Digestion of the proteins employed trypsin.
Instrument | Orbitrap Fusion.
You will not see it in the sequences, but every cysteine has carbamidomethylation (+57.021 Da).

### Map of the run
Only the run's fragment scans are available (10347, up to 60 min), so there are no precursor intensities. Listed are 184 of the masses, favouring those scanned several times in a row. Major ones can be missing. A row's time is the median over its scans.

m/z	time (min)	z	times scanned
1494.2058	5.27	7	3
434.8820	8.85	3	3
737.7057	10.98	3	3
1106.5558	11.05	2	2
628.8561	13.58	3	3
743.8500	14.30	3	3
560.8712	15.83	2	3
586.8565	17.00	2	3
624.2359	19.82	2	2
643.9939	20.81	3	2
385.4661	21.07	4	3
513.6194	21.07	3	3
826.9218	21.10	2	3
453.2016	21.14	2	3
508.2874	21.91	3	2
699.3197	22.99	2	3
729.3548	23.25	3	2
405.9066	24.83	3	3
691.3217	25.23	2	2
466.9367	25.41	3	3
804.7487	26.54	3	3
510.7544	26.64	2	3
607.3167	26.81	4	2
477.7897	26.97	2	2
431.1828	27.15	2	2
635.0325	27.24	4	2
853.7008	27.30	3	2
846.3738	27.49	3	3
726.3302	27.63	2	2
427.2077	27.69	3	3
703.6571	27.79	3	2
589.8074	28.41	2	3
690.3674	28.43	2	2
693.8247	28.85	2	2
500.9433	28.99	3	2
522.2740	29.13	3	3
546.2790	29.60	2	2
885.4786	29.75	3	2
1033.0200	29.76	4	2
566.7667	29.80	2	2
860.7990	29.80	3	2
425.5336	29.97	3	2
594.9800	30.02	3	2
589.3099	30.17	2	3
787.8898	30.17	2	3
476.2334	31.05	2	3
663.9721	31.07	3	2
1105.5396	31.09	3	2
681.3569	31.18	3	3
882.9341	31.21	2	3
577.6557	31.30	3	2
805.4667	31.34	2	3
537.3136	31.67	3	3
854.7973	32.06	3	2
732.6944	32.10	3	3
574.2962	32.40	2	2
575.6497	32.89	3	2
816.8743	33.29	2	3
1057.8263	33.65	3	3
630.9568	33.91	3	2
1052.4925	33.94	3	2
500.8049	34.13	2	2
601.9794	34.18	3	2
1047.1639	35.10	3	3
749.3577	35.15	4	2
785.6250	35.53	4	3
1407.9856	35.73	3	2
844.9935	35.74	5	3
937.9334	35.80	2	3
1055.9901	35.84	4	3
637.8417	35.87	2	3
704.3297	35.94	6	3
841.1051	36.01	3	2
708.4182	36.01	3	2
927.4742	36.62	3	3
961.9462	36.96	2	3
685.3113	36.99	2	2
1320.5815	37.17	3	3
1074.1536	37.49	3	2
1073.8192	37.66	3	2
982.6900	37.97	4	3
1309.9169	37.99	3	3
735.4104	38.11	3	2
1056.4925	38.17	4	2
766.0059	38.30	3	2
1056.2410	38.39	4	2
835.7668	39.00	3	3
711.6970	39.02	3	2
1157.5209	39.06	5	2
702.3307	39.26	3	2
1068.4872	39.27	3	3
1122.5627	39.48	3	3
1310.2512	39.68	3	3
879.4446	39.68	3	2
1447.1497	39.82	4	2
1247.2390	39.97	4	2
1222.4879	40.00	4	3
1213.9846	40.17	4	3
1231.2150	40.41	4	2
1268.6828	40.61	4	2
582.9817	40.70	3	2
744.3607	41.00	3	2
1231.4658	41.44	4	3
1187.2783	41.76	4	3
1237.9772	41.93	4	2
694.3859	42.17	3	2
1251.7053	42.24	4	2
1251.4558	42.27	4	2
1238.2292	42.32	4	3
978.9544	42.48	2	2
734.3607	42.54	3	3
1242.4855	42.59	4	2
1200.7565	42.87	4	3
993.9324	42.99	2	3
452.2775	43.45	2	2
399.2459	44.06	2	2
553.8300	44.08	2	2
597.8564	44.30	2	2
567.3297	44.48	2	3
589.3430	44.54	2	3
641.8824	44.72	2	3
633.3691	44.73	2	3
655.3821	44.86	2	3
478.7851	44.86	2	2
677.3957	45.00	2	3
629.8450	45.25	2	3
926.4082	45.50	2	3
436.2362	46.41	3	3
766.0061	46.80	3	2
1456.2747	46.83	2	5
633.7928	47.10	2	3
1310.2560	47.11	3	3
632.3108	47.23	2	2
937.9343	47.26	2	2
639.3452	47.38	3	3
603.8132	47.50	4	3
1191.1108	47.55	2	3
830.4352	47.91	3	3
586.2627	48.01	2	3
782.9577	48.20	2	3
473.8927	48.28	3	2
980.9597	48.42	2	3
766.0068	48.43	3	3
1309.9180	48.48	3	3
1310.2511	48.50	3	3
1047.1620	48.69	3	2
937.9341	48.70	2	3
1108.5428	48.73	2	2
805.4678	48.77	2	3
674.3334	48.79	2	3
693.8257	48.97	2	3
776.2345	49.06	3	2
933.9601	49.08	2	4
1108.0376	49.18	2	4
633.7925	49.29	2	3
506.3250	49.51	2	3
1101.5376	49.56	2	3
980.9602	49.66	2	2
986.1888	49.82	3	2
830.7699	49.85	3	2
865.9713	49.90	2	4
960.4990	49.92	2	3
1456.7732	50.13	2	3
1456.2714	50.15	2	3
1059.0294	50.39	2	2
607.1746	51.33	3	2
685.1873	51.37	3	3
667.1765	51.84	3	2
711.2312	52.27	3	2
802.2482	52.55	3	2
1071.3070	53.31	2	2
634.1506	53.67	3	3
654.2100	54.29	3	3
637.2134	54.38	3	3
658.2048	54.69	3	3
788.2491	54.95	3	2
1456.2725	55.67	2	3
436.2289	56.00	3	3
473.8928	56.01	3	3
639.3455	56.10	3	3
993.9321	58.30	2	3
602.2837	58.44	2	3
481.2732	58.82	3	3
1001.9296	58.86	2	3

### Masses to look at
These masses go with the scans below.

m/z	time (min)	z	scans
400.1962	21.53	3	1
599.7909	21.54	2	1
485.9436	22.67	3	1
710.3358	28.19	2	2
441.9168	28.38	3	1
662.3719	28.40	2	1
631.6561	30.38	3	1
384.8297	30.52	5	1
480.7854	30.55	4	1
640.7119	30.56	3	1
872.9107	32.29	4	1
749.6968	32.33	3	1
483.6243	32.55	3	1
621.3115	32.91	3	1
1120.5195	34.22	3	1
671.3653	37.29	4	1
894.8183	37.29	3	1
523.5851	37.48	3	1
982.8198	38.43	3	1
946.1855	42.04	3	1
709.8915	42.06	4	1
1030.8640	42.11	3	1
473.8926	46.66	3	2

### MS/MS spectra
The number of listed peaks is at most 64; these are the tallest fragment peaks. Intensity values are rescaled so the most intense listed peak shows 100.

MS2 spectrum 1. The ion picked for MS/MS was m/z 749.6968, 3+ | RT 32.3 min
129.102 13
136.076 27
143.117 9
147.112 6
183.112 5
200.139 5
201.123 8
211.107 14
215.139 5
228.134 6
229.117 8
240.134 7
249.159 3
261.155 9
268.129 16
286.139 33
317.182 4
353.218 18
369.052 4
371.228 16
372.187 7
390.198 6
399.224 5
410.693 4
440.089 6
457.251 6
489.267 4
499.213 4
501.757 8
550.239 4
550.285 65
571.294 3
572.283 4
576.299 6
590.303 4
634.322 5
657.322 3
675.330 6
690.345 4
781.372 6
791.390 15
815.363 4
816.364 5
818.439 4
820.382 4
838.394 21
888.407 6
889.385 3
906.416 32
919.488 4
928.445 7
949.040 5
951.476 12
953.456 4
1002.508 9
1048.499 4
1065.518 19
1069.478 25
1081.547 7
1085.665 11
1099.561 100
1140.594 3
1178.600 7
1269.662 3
Peak assignments:
y1: 147.112
y2: 261.155
y3: 390.198
y4: 489.267
y5: 576.299
y6: 690.345
y7: 791.390
y8: 906.416
y9: 1069.478
b3: 317.182
b7: 675.330
b8: 838.394
b9: 951.476
b10: 1065.518
b11: 1178.600
y1-H2O: 129.102
y3-H2O: 372.187
y8-H2O: 888.407
y8-NH3: 889.385
b6-NH3++: 286.139
b7-H2O: 657.322
b8-H2O: 820.382
b8-H2O++: 410.693
b10-NH3: 1048.499
immonium Y: 136.076
Call: KSTPSSSYLNLYDTNSVENK, probability 99%

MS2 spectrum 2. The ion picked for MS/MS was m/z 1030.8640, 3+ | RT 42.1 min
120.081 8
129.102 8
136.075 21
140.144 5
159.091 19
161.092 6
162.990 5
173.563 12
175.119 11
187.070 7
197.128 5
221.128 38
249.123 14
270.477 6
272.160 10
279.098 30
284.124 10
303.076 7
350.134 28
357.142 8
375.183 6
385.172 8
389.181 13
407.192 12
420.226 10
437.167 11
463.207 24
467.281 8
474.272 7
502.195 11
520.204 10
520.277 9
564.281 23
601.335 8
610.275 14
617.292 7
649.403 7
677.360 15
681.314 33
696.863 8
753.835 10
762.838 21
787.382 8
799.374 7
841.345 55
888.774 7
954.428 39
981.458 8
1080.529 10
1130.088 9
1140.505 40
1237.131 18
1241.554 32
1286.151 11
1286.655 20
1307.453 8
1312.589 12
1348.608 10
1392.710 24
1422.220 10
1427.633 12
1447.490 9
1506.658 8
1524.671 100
Peak assignments:
y3: 420.226
y5: 564.281
y6: 677.360
y13: 1392.710
y13++: 696.863
y25++: 1286.151
b2: 249.123
b4: 407.192
b5: 520.277
y1-H2O: 129.102
b4-H2O: 389.181
b6-H2O: 601.335
a2: 221.128
int TGI: 272.160
int EGY: 350.134
int PVAEGY: 617.292
immonium F: 120.081
immonium Y: 136.075
y25++ isotope: 1286.655
Call: TFTGIVVDSGDGVTHIVPVAEGYVIGSCIK, probability 60%; none of these, probability 40%

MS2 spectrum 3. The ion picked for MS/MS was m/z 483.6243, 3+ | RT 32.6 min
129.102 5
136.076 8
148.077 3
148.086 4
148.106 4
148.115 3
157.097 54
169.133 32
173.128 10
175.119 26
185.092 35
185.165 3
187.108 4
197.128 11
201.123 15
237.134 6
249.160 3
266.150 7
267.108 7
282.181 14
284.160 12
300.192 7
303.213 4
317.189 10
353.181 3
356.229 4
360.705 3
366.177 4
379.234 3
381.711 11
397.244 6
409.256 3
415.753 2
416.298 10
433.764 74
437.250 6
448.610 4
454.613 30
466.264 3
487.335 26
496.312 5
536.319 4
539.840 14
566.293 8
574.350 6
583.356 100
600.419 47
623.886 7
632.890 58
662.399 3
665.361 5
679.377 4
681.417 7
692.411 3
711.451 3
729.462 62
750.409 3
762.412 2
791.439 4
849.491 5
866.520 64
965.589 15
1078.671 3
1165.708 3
Peak assignments:
y1: 175.119
y2: 303.213
y3: 416.298
y4: 487.335
y5: 600.419
y6: 729.462
y7: 866.520
y7++: 433.764
y8: 965.589
y9: 1078.671
y9++: 539.840
y10: 1165.708
y11++: 632.890
y12++: 681.417
y12+++: 454.613
b2: 185.092
b3: 284.160
b7++: 360.705
y6-H2O: 711.451
y6-H2O++: 356.229
y7-NH3: 849.491
y10-H2O++: 574.350
y11-H2O++: 623.886
b3-H2O: 266.150
b4-H2O: 353.181
b5-H2O: 466.264
a2: 157.097
int PV-CO: 169.133
int SL-CO: 173.128
int VS: 187.108
int PV: 197.128
int SL: 201.123
int VH: 237.134
int HE: 267.108
int VSL-H2O: 282.181
int VSL: 300.192
int VHE: 366.177
int PVSL: 397.244
int SLVH: 437.250
int PVSLV: 496.312
Call: SPVSLVHELALKR, probability 99%

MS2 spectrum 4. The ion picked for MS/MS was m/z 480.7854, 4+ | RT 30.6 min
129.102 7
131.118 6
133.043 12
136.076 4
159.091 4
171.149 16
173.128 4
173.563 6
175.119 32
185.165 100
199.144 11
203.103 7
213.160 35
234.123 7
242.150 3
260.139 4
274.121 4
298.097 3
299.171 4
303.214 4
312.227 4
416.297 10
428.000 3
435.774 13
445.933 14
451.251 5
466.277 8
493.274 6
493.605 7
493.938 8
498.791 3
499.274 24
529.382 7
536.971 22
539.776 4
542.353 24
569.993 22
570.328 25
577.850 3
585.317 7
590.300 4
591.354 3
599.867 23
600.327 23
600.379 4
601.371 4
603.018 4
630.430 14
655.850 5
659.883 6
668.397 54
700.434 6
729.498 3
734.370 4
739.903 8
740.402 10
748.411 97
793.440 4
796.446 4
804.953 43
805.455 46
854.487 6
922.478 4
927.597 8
Peak assignments:
y1: 175.119
y2: 303.214
y3: 416.297
y4: 529.382
y5: 630.430
y6: 729.498
y8: 927.597
y9++: 542.353
y10++: 599.867
y11++: 668.397
y11+++: 445.933
y12++: 748.411
y12+++: 499.274
y13++: 804.953
y13+++: 536.971
y14++: 854.487
y14+++: 569.993
y15+++: 603.018
b2: 213.160
b3: 312.227
y10-NH3++: 591.354
y11-NH3++: 659.883
y12-NH3++: 739.903
y13-NH3++: 796.446
a2: 185.165
int VV-CO: 171.149
int VV: 199.144
int LC: 274.121
int CH: 298.097
immonium C(cam): 133.043
y14+++ isotope: 570.328
y12-NH3++ isotope: 740.402
y13++ isotope: 805.455
Call: LVVLCHDRPTVTLLKR, probability 99%

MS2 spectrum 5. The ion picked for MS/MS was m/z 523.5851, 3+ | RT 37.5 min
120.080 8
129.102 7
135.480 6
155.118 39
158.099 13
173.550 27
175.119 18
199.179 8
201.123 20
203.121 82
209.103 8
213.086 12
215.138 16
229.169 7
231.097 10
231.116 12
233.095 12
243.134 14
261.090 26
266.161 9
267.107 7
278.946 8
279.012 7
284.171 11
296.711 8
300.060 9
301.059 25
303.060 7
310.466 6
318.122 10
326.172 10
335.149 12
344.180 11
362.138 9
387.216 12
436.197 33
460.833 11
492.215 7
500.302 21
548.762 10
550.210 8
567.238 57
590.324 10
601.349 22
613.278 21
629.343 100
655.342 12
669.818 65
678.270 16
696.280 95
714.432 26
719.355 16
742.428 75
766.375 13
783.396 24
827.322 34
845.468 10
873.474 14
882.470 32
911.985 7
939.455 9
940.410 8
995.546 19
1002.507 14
Peak assignments:
y1: 175.119
y2: 335.149
y3: 436.197
y4: 567.238
y5: 696.280
y6: 827.322
y7: 940.410
b3: 387.216
b4: 500.302
b5: 629.343
b6: 742.428
b7: 873.474
b8: 1002.507
y2-NH3: 318.122
y4-NH3: 550.210
y5-H2O: 678.270
a5: 601.349
a6: 714.432
a7: 845.468
int MV-CO: 203.121
int LE-CO: 215.138
int MV: 231.116
int MT: 233.095
int LE: 243.134
int ME: 261.090
int EMT: 362.138
Call: RMVLELMEMTCR, probability 99%

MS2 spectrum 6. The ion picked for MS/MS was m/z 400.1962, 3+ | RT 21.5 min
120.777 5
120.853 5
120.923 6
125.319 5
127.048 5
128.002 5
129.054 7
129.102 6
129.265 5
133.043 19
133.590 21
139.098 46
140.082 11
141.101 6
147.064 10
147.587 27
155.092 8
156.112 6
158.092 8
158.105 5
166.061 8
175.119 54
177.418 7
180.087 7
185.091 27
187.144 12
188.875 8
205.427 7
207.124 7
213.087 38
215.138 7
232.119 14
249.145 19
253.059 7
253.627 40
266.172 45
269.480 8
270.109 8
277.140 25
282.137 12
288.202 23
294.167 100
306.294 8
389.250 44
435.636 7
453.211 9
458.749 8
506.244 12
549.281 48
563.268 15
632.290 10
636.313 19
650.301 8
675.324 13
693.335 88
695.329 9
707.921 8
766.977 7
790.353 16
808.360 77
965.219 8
Peak assignments:
y1: 175.119
y2: 288.202
y3: 389.250
y4: 549.281
y5: 636.313
y6: 693.335
y7: 808.360
y8++: 453.211
b2: 294.167
b2++: 147.587
b4: 506.244
b4++: 253.627
b5: 563.268
b5++: 282.137
b6: 650.301
y1-NH3: 158.092
y6-H2O: 675.324
y7-H2O: 790.353
b2-NH3: 277.140
b6-H2O: 632.290
a2: 266.172
int PD-CO: 185.091
int TL-CO: 187.144
int PD: 213.087
int TL: 215.138
int PDG: 270.109
immonium C(cam): 133.043
Call: RHPDGSCTLR, probability 99%

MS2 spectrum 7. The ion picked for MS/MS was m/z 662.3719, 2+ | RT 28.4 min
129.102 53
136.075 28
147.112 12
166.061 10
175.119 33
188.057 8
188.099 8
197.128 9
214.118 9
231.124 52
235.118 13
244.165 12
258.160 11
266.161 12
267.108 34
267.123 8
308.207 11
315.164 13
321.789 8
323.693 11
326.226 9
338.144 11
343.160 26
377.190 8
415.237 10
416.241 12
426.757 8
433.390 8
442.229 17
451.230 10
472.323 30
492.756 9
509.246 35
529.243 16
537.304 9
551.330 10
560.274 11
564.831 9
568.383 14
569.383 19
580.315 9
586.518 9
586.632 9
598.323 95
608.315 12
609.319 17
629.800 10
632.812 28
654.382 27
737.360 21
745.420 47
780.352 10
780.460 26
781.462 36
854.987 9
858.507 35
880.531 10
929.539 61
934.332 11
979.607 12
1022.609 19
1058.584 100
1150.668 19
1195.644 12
Peak assignments:
y1: 175.119
y4: 472.323
y7: 745.420
y8: 858.507
y9: 929.539
y10: 1058.584
y11: 1195.644
y11++: 598.323
b2: 266.161
b3-H2O: 377.190
int HEA: 338.144
int HEAI: 451.230
Call: KHEAISADILAR, probability 99%

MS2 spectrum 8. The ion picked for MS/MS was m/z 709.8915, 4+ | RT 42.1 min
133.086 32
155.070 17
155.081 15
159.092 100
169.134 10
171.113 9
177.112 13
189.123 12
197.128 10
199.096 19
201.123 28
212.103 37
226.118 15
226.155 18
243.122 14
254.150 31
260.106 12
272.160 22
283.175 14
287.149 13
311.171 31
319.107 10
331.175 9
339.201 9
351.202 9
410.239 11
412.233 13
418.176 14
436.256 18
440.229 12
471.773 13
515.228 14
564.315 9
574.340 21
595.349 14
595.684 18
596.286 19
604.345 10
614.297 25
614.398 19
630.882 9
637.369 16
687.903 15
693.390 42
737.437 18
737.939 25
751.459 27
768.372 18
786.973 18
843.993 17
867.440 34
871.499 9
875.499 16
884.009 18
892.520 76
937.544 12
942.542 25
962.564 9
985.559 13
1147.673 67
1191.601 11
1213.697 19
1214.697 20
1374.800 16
Peak assignments:
y5: 614.398
y6: 751.459
y7: 937.544
y9: 1147.673
y9++: 574.340
y10++: 630.882
y11: 1374.800
y11++: 687.903
y12++: 737.437
y13++: 786.973
y14++: 843.993
y15++: 892.520
y15+++: 595.349
y16++: 985.559
b2: 260.106
b4: 418.176
b5: 515.228
b6: 614.297
b8: 768.372
b9: 867.440
y2-H2O: 226.155
y15-NH3++: 884.009
b6-H2O: 596.286
int PG: 155.081
int PV-CO: 169.134
int PV: 197.128
int PN: 212.103
int VPG: 254.150
int PNV: 311.171
int CGT: 319.107
int PVPG: 351.202
int PNVV: 410.239
int PGVW: 440.229
int PNVVNL: 637.369
immonium W: 159.092
y15+++ isotope: 595.684
y12++ isotope: 737.939
Call: VCGTPVPGVWPNVVNLPLWHTLRPK, probability 99%

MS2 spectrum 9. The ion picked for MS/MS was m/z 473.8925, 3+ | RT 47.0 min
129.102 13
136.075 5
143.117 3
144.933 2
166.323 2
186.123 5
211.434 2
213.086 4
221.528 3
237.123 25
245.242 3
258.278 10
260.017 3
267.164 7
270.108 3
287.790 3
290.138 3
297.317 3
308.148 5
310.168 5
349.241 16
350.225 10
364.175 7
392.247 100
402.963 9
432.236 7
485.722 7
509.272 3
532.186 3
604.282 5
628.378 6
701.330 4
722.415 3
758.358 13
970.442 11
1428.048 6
Peak assignments:
y3: 432.236
y5: 604.282
y6: 701.330
y7: 758.358
y9: 970.442
y9++: 485.722
a2: 237.123
int PDG: 270.108
immonium Y: 136.075
Call: TYGKPDGPGDAWR, probability 90%

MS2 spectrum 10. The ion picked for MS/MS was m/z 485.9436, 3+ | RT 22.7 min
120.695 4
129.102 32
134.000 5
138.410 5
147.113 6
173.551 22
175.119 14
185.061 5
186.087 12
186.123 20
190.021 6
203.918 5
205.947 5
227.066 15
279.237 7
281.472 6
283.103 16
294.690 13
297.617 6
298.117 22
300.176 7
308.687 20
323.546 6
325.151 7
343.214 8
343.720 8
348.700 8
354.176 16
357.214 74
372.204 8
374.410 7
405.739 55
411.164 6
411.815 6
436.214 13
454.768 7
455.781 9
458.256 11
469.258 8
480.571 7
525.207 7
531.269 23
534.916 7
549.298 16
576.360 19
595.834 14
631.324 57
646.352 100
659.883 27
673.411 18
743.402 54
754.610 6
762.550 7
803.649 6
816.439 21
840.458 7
Peak assignments:
y1: 175.119
y4: 436.214
y5: 549.298
y6: 646.352
y7: 743.402
y7++: 372.204
y8: 840.458
y9++: 469.258
y11++: 595.834
y12++: 659.883
b5++: 308.687
b6++: 357.214
b7++: 405.739
b5-NH3++: 300.176
b6-NH3++: 348.700
Call: HKRPPPPPISSSR, probability 99%

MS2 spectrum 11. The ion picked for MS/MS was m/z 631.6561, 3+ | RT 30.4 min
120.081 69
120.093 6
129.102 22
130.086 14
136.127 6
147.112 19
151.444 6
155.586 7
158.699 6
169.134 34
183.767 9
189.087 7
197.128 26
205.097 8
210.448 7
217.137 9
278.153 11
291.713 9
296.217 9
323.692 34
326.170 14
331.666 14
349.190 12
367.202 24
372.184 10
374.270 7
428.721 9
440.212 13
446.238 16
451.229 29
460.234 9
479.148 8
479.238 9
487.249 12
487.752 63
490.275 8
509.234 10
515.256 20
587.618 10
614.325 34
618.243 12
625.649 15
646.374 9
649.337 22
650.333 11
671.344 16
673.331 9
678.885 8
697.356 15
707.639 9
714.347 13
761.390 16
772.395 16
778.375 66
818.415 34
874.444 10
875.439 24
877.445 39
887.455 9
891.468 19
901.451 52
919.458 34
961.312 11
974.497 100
Peak assignments:
y1: 147.112
y2: 278.153
y3: 349.190
y6: 649.337
y7: 778.375
y8: 877.445
y9: 974.497
y9++: 487.752
b4: 515.256
b5: 614.325
b6: 761.390
b7: 818.415
b8: 919.458
b8++: 460.234
y1-H2O: 129.102
y1-NH3: 130.086
y9-NH3++: 479.238
b8-H2O: 901.451
b8-H2O++: 451.229
b13-H2O++: 714.347
a8: 891.468
precursor-H2O+++: 625.649
int PV-CO: 169.134
int PV: 197.128
int FG: 205.097
int PVE: 326.170
int NSVA: 372.184
int PVEN: 440.212
immonium F: 120.081
Call: KRDDVFGTPVENSVAMK, probability 99%

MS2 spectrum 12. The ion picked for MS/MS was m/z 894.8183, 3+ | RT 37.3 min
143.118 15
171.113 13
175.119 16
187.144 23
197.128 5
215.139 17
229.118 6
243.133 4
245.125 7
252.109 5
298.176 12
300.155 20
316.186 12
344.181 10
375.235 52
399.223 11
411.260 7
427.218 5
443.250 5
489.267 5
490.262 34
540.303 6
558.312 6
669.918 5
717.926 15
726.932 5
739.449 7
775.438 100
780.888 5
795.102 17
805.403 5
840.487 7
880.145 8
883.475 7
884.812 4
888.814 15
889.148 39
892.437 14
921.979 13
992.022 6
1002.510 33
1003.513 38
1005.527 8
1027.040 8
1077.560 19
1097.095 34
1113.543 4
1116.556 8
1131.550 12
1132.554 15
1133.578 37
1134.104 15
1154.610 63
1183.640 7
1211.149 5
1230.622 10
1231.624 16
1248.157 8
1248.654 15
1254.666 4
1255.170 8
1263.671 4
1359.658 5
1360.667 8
Peak assignments:
y1: 175.119
y3: 375.235
y4: 490.262
y7: 805.403
y8: 892.437
y9: 1005.527
y10: 1133.578
y16++: 921.979
y21+++: 795.102
b2: 171.113
b3: 300.155
b4: 399.223
b8: 840.487
b13++: 717.926
b14++: 775.438
b20++: 1097.095
b21++: 1154.610
b22++: 1211.149
b23++: 1254.666
y2-NH3: 245.125
y10-NH3: 1116.556
y18-NH3++: 1027.040
y19-NH3++: 1077.560
y20-NH3++: 1134.104
y21-NH3++: 1183.640
y22-NH3++: 1248.157
a2: 143.118
precursor-H2O+++: 888.814
precursor-NH3+++: 889.148
int LT-CO: 187.144
int LT-H2O: 197.128
int LT: 215.139
int VE: 229.118
int EVLT: 443.250
y22-NH3++ isotope: 1248.654
b23++ isotope: 1255.170
Call: AVEVLTARPILRDDQISSLDDISR, probability 99%

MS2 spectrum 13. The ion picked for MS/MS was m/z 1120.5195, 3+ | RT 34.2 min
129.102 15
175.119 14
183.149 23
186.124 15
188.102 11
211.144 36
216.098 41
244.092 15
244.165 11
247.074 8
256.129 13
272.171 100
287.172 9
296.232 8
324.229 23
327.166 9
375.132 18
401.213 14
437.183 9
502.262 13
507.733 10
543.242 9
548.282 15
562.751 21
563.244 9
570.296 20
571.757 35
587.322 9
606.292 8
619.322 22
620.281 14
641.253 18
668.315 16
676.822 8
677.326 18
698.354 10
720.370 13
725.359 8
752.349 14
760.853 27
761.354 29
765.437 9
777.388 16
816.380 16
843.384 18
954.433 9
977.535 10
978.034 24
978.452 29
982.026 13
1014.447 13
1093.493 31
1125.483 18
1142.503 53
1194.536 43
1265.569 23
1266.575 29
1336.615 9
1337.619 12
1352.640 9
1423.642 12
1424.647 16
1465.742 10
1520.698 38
Peak assignments:
y1: 175.119
y2: 272.171
y3: 401.213
y4: 548.282
y5: 619.322
y6: 720.370
y7: 777.388
y9: 978.452
y10: 1093.493
y11: 1194.536
y12: 1265.569
y13: 1336.615
y14: 1423.642
y15: 1520.698
y15++: 760.853
b2: 216.098
b5: 502.262
b8: 843.384
b10: 1014.447
b10++: 507.733
b11: 1142.503
b11++: 571.757
b12++: 620.281
b13: 1352.640
b13++: 676.822
b14: 1465.742
b11-NH3: 1125.483
b11-H2O++: 562.751
b11-NH3++: 563.244
b13-NH3++: 668.315
a2: 188.102
int PL-CO: 183.149
int GK: 186.124
int PL: 211.144
int DQ: 244.092
int MD: 247.074
int PSA: 256.129
int TGK: 287.172
int PLI: 324.229
int PSAA: 327.166
int MDQ: 375.132
int PSAATD: 543.242
int PLIMD: 570.296
int PEDGNQ: 641.253
int PLIMDQ: 698.354
y15++ isotope: 761.354
y12 isotope: 1266.575
y13 isotope: 1337.619
y14 isotope: 1424.647
Call: NTTGKPEDGNQPLIMDQPSAATDSNGTAFEPR, probability 99%

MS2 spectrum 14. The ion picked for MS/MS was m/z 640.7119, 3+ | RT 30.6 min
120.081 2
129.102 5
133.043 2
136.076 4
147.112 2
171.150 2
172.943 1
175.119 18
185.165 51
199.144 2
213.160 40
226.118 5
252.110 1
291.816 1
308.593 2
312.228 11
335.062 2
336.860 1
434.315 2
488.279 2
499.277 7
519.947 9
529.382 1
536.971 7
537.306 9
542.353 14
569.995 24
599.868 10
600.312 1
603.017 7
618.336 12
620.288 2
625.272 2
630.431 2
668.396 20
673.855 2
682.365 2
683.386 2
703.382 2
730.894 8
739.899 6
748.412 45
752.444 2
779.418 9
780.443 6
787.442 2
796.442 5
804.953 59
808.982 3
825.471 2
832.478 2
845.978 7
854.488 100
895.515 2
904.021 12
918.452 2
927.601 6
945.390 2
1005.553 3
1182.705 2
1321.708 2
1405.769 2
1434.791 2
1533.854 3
Same neutral mass as scan 4, at another charge and at about the same time. Recurring here: scan 4's y10++, y11++, y12++, y13++, y13+++, y14++, y14+++ and y15+++.
Peak assignments:
y1: 175.119
y4: 529.382
y5: 630.431
y8: 927.601
y9++: 542.353
y10++: 599.868
y11++: 668.396
y12++: 748.412
y13++: 804.953
y13+++: 536.971
y14++: 854.488
y14+++: 569.995
y15++: 904.021
y15+++: 603.017
b2: 213.160
b3: 312.228
y12-NH3++: 739.899
y13-NH3++: 796.442
y14-NH3++: 845.978
y15-NH3++: 895.515
a2: 185.165
int VV-CO: 171.150
int VV: 199.144
immonium C(cam): 133.043
y13+++ isotope: 537.306
Call: LVVLCHDRPTVTLLKR, probability 99%

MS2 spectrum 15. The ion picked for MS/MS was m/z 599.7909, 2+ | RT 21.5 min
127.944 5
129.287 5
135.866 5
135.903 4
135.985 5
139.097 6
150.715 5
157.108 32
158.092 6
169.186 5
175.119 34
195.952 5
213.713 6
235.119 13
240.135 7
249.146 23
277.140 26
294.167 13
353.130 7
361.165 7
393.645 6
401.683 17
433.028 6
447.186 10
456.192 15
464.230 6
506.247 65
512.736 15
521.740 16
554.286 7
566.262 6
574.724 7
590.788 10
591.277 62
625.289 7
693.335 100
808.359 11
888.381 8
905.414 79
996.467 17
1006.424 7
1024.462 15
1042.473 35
Same neutral mass as scan 6, at another charge and at about the same time. Shared peaks include scan 6's b2, b4, y1, y6 and y7.
Peak assignments:
y1: 175.119
y6: 693.335
y7: 808.359
y8: 905.414
y9: 1042.473
y9++: 521.740
b2: 294.167
b4: 506.247
b8++: 456.192
b9: 1024.462
b9++: 512.736
y1-H2O: 157.108
y1-NH3: 158.092
y8-NH3: 888.381
b2-NH3: 277.140
b8-H2O++: 447.186
a9: 996.467
precursor-H2O++: 590.788
precursor-NH3++: 591.277
int HP: 235.119
Call: RHPDGSCTLR, probability 99%

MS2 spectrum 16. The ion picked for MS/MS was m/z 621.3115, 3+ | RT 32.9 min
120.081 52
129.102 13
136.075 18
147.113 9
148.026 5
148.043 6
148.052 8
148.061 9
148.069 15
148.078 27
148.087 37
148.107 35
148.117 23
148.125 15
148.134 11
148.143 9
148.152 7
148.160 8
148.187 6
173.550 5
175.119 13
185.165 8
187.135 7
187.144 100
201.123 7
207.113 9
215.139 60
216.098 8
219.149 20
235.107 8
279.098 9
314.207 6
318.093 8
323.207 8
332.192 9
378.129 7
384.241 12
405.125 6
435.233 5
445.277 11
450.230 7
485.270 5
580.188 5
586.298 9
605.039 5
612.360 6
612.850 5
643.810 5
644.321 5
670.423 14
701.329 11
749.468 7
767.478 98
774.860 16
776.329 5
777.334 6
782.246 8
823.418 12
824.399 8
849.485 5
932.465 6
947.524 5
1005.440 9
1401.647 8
Peak assignments:
y1: 147.113
y3: 332.192
y4: 445.277
y6: 670.423
y7: 767.478
y7++: 384.241
y9++: 485.270
y11++: 586.298
y12++: 643.810
y13: 1401.647
y13++: 701.329
y14++: 774.860
y15++: 824.399
b2: 215.139
b3: 314.207
y1-H2O: 129.102
a2: 187.144
int DDS: 318.093
int PPK: 323.207
int FDD: 378.129
int DSDS: 405.125
immonium F: 120.081
Call: TLVFDDSDSDPPKLGQK, probability 99%

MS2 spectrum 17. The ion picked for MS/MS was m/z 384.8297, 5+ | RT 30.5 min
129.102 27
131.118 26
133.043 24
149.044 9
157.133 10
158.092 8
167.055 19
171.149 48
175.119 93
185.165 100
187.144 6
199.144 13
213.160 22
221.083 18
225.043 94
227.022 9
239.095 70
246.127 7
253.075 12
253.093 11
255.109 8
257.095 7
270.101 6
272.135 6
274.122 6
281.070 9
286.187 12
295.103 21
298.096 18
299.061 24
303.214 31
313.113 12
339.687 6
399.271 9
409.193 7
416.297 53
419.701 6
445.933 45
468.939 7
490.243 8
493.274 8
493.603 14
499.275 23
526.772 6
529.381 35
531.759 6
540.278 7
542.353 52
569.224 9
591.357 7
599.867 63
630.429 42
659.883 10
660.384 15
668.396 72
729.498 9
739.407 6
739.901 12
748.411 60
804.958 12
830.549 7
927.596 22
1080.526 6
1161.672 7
The same neutral mass as scan 4, in a different charge state and at about the same time. Shared peaks include scan 4's y8, y9++, y10++, y11++, y11+++, y12++, y12+++ and y13++.
Peak assignments:
y1: 175.119
y2: 303.214
y3: 416.297
y4: 529.381
y5: 630.429
y6: 729.498
y7: 830.549
y8: 927.596
y9++: 542.353
y10++: 599.867
y11++: 668.396
y11+++: 445.933
y12++: 748.411
y12+++: 499.275
y13++: 804.958
b2: 213.160
y1-NH3: 158.092
y2-NH3: 286.187
y3-NH3: 399.271
y10-NH3++: 591.357
y11-NH3++: 659.883
y12-H2O++: 739.407
y12-NH3++: 739.901
a2: 185.165
int VV-CO: 171.149
int VV: 199.144
int LC-CO: 246.127
int HD: 253.093
int CH-CO: 270.101
int DR: 272.135
int LC: 274.122
int CH: 298.096
int HDR: 409.193
int CHDR: 569.224
immonium C(cam): 133.043
y11-NH3++ isotope: 660.384
Call: LVVLCHDRPTVTLLKR, probability 99%

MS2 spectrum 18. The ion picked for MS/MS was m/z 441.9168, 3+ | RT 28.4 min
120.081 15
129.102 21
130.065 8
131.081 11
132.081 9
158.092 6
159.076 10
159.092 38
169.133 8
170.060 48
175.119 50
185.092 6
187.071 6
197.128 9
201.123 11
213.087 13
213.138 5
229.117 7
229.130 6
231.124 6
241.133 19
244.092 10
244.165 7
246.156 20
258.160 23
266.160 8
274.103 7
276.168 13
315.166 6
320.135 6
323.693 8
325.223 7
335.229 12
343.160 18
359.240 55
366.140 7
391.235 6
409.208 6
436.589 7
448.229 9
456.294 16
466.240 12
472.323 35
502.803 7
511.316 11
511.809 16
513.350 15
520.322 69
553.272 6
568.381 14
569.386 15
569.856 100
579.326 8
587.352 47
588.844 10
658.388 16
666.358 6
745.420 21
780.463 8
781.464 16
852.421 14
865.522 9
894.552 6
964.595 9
Same neutral mass as scan 7, in a different charge state and at about the same time. The peaks in common include scan 7's b2, y1, y4 and y7.
Peak assignments:
y1: 175.119
y2: 246.156
y3: 359.240
y4: 472.323
y5: 587.352
y6: 658.388
y7: 745.420
b2: 266.160
b4: 466.240
b5: 579.326
b6: 666.358
b8: 852.421
y1-NH3: 158.092
y2-NH3: 229.130
b4-H2O: 448.229
int SAD: 274.103
Call: KHEAISADILAR, probability 99%

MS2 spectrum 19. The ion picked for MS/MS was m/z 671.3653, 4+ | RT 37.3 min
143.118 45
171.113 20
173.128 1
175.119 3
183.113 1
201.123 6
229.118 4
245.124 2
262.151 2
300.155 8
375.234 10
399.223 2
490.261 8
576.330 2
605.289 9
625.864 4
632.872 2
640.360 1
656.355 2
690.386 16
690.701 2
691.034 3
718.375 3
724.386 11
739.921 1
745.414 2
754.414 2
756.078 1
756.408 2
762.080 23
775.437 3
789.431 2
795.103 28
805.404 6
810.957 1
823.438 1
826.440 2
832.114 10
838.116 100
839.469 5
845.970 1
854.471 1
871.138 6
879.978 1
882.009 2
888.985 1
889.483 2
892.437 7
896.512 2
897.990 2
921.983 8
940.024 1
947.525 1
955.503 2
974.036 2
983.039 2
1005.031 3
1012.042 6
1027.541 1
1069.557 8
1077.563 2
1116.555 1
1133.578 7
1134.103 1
Same neutral mass as scan 12, at another charge and at about the same time. Recurring here: that scan's y1, y3, y4, y7, y8, y10, y16++ and y21+++.
Peak assignments:
y1: 175.119
y2: 262.151
y3: 375.234
y4: 490.261
y5: 605.289
y6: 718.375
y7: 805.404
y8: 892.437
y10: 1133.578
y16++: 921.983
y18+++: 690.701
y19+++: 724.386
y20+++: 762.080
y21+++: 795.103
y22+++: 838.116
y23+++: 871.138
b2: 171.113
b3: 300.155
b4: 399.223
b14++: 775.437
b15++: 839.469
b18++: 983.039
y2-NH3: 245.124
y10-NH3: 1116.555
y19-NH3++: 1077.563
y20-NH3++: 1134.103
b18-H2O++: 974.036
a2: 143.118
int IS-CO: 173.128
int IS-H2O: 183.113
int IS: 201.123
int VE: 229.118
y18+++ isotope: 691.034
Call: AVEVLTARPILRDDQISSLDDISR, probability 99%

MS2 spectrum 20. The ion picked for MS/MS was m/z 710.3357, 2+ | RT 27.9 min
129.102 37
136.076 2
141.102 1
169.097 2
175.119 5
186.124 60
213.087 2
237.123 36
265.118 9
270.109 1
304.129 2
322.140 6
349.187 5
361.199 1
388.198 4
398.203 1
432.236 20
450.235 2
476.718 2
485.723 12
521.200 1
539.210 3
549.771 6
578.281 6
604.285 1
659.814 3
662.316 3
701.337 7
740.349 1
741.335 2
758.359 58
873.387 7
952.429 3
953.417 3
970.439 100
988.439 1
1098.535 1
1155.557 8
The same neutral mass as scan 9, at another charge, but 19 min earlier. Recurring here: scan 9's y3, y5, y6, y7, y9 and y9++.
Peak assignments:
y1: 175.119
y2: 361.199
y3: 432.236
y5: 604.285
y6: 701.337
y7: 758.359
y8: 873.387
y9: 970.439
y9++: 485.723
y10: 1098.535
y10++: 549.771
y11: 1155.557
y11++: 578.281
y12++: 659.814
b2: 265.118
b3: 322.140
b4: 450.235
b6: 662.316
b10: 988.439
y7-H2O: 740.349
y7-NH3: 741.335
y9-H2O: 952.429
y9-NH3: 953.417
y9-H2O++: 476.718
b3-H2O: 304.129
a2: 237.123
int GK: 186.124
int PD: 213.087
int PDG: 270.109
int YGK: 349.187
int GKPD: 398.203
int PDGPGD: 539.210
immonium Y: 136.076
Call: TYGKPDGPGDAWR, probability 99%

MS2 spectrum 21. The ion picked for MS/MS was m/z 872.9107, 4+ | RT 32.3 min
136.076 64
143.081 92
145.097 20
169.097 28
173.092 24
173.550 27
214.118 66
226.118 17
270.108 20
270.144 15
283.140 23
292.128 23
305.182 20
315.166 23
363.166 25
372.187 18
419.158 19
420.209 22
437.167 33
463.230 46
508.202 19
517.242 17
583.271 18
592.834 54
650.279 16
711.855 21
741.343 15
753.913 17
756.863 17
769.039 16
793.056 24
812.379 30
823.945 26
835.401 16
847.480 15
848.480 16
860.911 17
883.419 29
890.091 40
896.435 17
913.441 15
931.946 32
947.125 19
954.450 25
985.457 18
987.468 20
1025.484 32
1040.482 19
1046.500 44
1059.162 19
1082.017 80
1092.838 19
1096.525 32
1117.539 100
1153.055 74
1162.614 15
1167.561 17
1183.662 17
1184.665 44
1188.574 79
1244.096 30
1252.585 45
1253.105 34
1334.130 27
Peak assignments:
y3: 305.182
y4: 420.209
y5: 583.271
y7: 741.343
y8: 812.379
y9: 883.419
y10: 954.450
y11: 1025.484
y12: 1096.525
y13: 1167.561
y16++: 756.863
y18++: 860.911
y19++: 896.435
y20++: 931.946
y22++: 1046.500
y23++: 1082.017
y24++: 1117.539
y25++: 1153.055
y25+++: 769.039
y26++: 1188.574
y27+++: 835.401
y28++: 1334.130
y29+++: 913.441
y30+++: 947.125
y31+++: 985.457
b2: 143.081
b3: 214.118
b4: 315.166
b5: 372.187
b7: 650.279
y21-NH3++: 987.468
y27-NH3++: 1244.096
b6-H2O: 517.242
int AT-CO: 145.097
int AT: 173.092
int YQ: 292.128
int AYQ: 363.166
int TGYD: 437.167
immonium Y: 136.076
Call: AAATGYDTAYQAAAATQAAHAHAHAAAAAASAYDASK, probability 99%

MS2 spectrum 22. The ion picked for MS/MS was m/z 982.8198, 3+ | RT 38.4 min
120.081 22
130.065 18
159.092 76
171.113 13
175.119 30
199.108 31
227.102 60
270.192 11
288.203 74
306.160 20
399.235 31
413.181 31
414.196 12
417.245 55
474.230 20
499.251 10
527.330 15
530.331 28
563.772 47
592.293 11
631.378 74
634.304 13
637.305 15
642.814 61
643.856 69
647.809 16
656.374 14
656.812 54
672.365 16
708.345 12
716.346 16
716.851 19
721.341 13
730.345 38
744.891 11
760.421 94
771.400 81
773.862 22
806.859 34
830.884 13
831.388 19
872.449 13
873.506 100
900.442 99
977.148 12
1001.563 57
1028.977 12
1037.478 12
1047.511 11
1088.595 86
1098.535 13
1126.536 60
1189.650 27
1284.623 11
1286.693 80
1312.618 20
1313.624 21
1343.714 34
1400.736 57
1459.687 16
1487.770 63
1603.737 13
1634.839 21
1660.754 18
Peak assignments:
y1: 175.119
y2: 288.203
y3: 417.245
y4: 530.331
y5: 631.378
y6: 760.421
y7: 873.506
y8: 1001.563
y9: 1088.595
y10: 1189.650
y11: 1286.693
y11++: 643.856
y12: 1343.714
y12++: 672.365
y13: 1400.736
y14: 1487.770
y15: 1634.839
b2: 270.192
b3: 399.235
b4: 527.330
b5: 656.374
b6: 771.400
b7: 900.442
b8++: 499.251
b9: 1126.536
b9++: 563.772
b10: 1312.618
b10++: 656.812
b11: 1459.687
b11++: 730.345
b12++: 773.862
b13: 1603.737
b14: 1660.754
b14++: 830.884
b18++: 1037.478
b10-H2O++: 647.809
b11-H2O++: 721.341
a7: 872.449
a10: 1284.623
precursor-NH3+++: 977.148
int PT-CO: 171.113
int PT: 199.108
int EP: 227.102
int PEW: 413.181
int PTSQ: 414.196
immonium F: 120.081
immonium W: 159.092
b14++ isotope: 831.388
b10 isotope: 1313.624
Call: RLEKEDEPEWFSGGPTSQLETIELR, probability 99%

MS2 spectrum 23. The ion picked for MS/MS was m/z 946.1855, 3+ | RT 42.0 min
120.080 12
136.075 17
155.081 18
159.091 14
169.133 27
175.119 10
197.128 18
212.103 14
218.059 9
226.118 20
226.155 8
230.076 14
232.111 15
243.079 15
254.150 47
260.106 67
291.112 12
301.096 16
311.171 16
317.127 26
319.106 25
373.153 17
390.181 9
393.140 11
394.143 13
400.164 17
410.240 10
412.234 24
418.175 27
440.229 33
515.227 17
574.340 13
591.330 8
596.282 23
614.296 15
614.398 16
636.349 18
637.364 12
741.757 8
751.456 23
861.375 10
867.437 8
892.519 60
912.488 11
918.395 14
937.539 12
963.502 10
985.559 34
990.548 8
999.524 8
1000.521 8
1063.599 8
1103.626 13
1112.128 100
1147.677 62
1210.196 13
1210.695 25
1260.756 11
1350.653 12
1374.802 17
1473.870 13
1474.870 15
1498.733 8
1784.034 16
Same neutral mass as scan 8, at another charge and at about the same time. The peaks in common include that scan's y5, y6, y7, y9, y9++, y11, y15++ and y16++.
Peak assignments:
y5: 614.398
y6: 751.456
y7: 937.539
y9: 1147.677
y9++: 574.340
y10: 1260.756
y11: 1374.802
y12: 1473.870
y15: 1784.034
y15++: 892.519
y16++: 985.559
y18++: 1063.599
y19++: 1112.128
y21++: 1210.196
b2: 260.106
b3: 317.127
b4: 418.175
b5: 515.227
b6: 614.296
b9: 867.437
y2-H2O: 226.155
y19-NH3++: 1103.626
b4-H2O: 400.164
b6-H2O: 596.282
a2: 232.111
a4: 390.181
int PG: 155.081
int PV-CO: 169.133
int PV: 197.128
int PN: 212.103
int CG: 218.059
int VPG: 254.150
int CGT-H2O: 301.096
int PNV: 311.171
int CGT: 319.106
int PNVV: 410.240
int PGVW: 440.229
int PVPGVW: 636.349
int PNVVNL: 637.364
immonium W: 159.091
y21++ isotope: 1210.695
y12 isotope: 1474.870
Call: VCGTPVPGVWPNVVNLPLWHTLRPK, probability 99%

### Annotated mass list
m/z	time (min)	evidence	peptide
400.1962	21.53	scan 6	RHPDGSCTLR
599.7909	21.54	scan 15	RHPDGSCTLR
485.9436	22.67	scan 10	HKRPPPPPISSSR
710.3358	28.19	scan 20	TYGKPDGPGDAWR
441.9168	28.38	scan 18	KHEAISADILAR
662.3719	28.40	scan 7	KHEAISADILAR
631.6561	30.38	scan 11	KRDDVFGTPVENSVAMK
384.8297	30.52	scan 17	LVVLCHDRPTVTLLKR
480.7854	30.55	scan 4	LVVLCHDRPTVTLLKR
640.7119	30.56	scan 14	LVVLCHDRPTVTLLKR
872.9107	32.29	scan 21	AAATGYDTAYQAAAATQAAHAHAHAAAAAASAYDASK
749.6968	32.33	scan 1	KSTPSSSYLNLYDTNSVENK
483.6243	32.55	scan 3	SPVSLVHELALKR
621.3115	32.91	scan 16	TLVFDDSDSDPPKLGQK
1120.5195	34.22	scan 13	NTTGKPEDGNQPLIMDQPSAATDSNGTAFEPR
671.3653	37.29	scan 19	AVEVLTARPILRDDQISSLDDISR
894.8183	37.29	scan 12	AVEVLTARPILRDDQISSLDDISR
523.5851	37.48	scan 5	RMVLELMEMTCR
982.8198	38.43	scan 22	RLEKEDEPEWFSGGPTSQLETIELR
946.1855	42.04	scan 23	VCGTPVPGVWPNVVNLPLWHTLRPK
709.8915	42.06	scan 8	VCGTPVPGVWPNVVNLPLWHTLRPK
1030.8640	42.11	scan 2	TFTGIVVDSGDGVTHIVPVAEGYVIGSCIK (uncertain)
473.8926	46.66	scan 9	TYGKPDGPGDAWR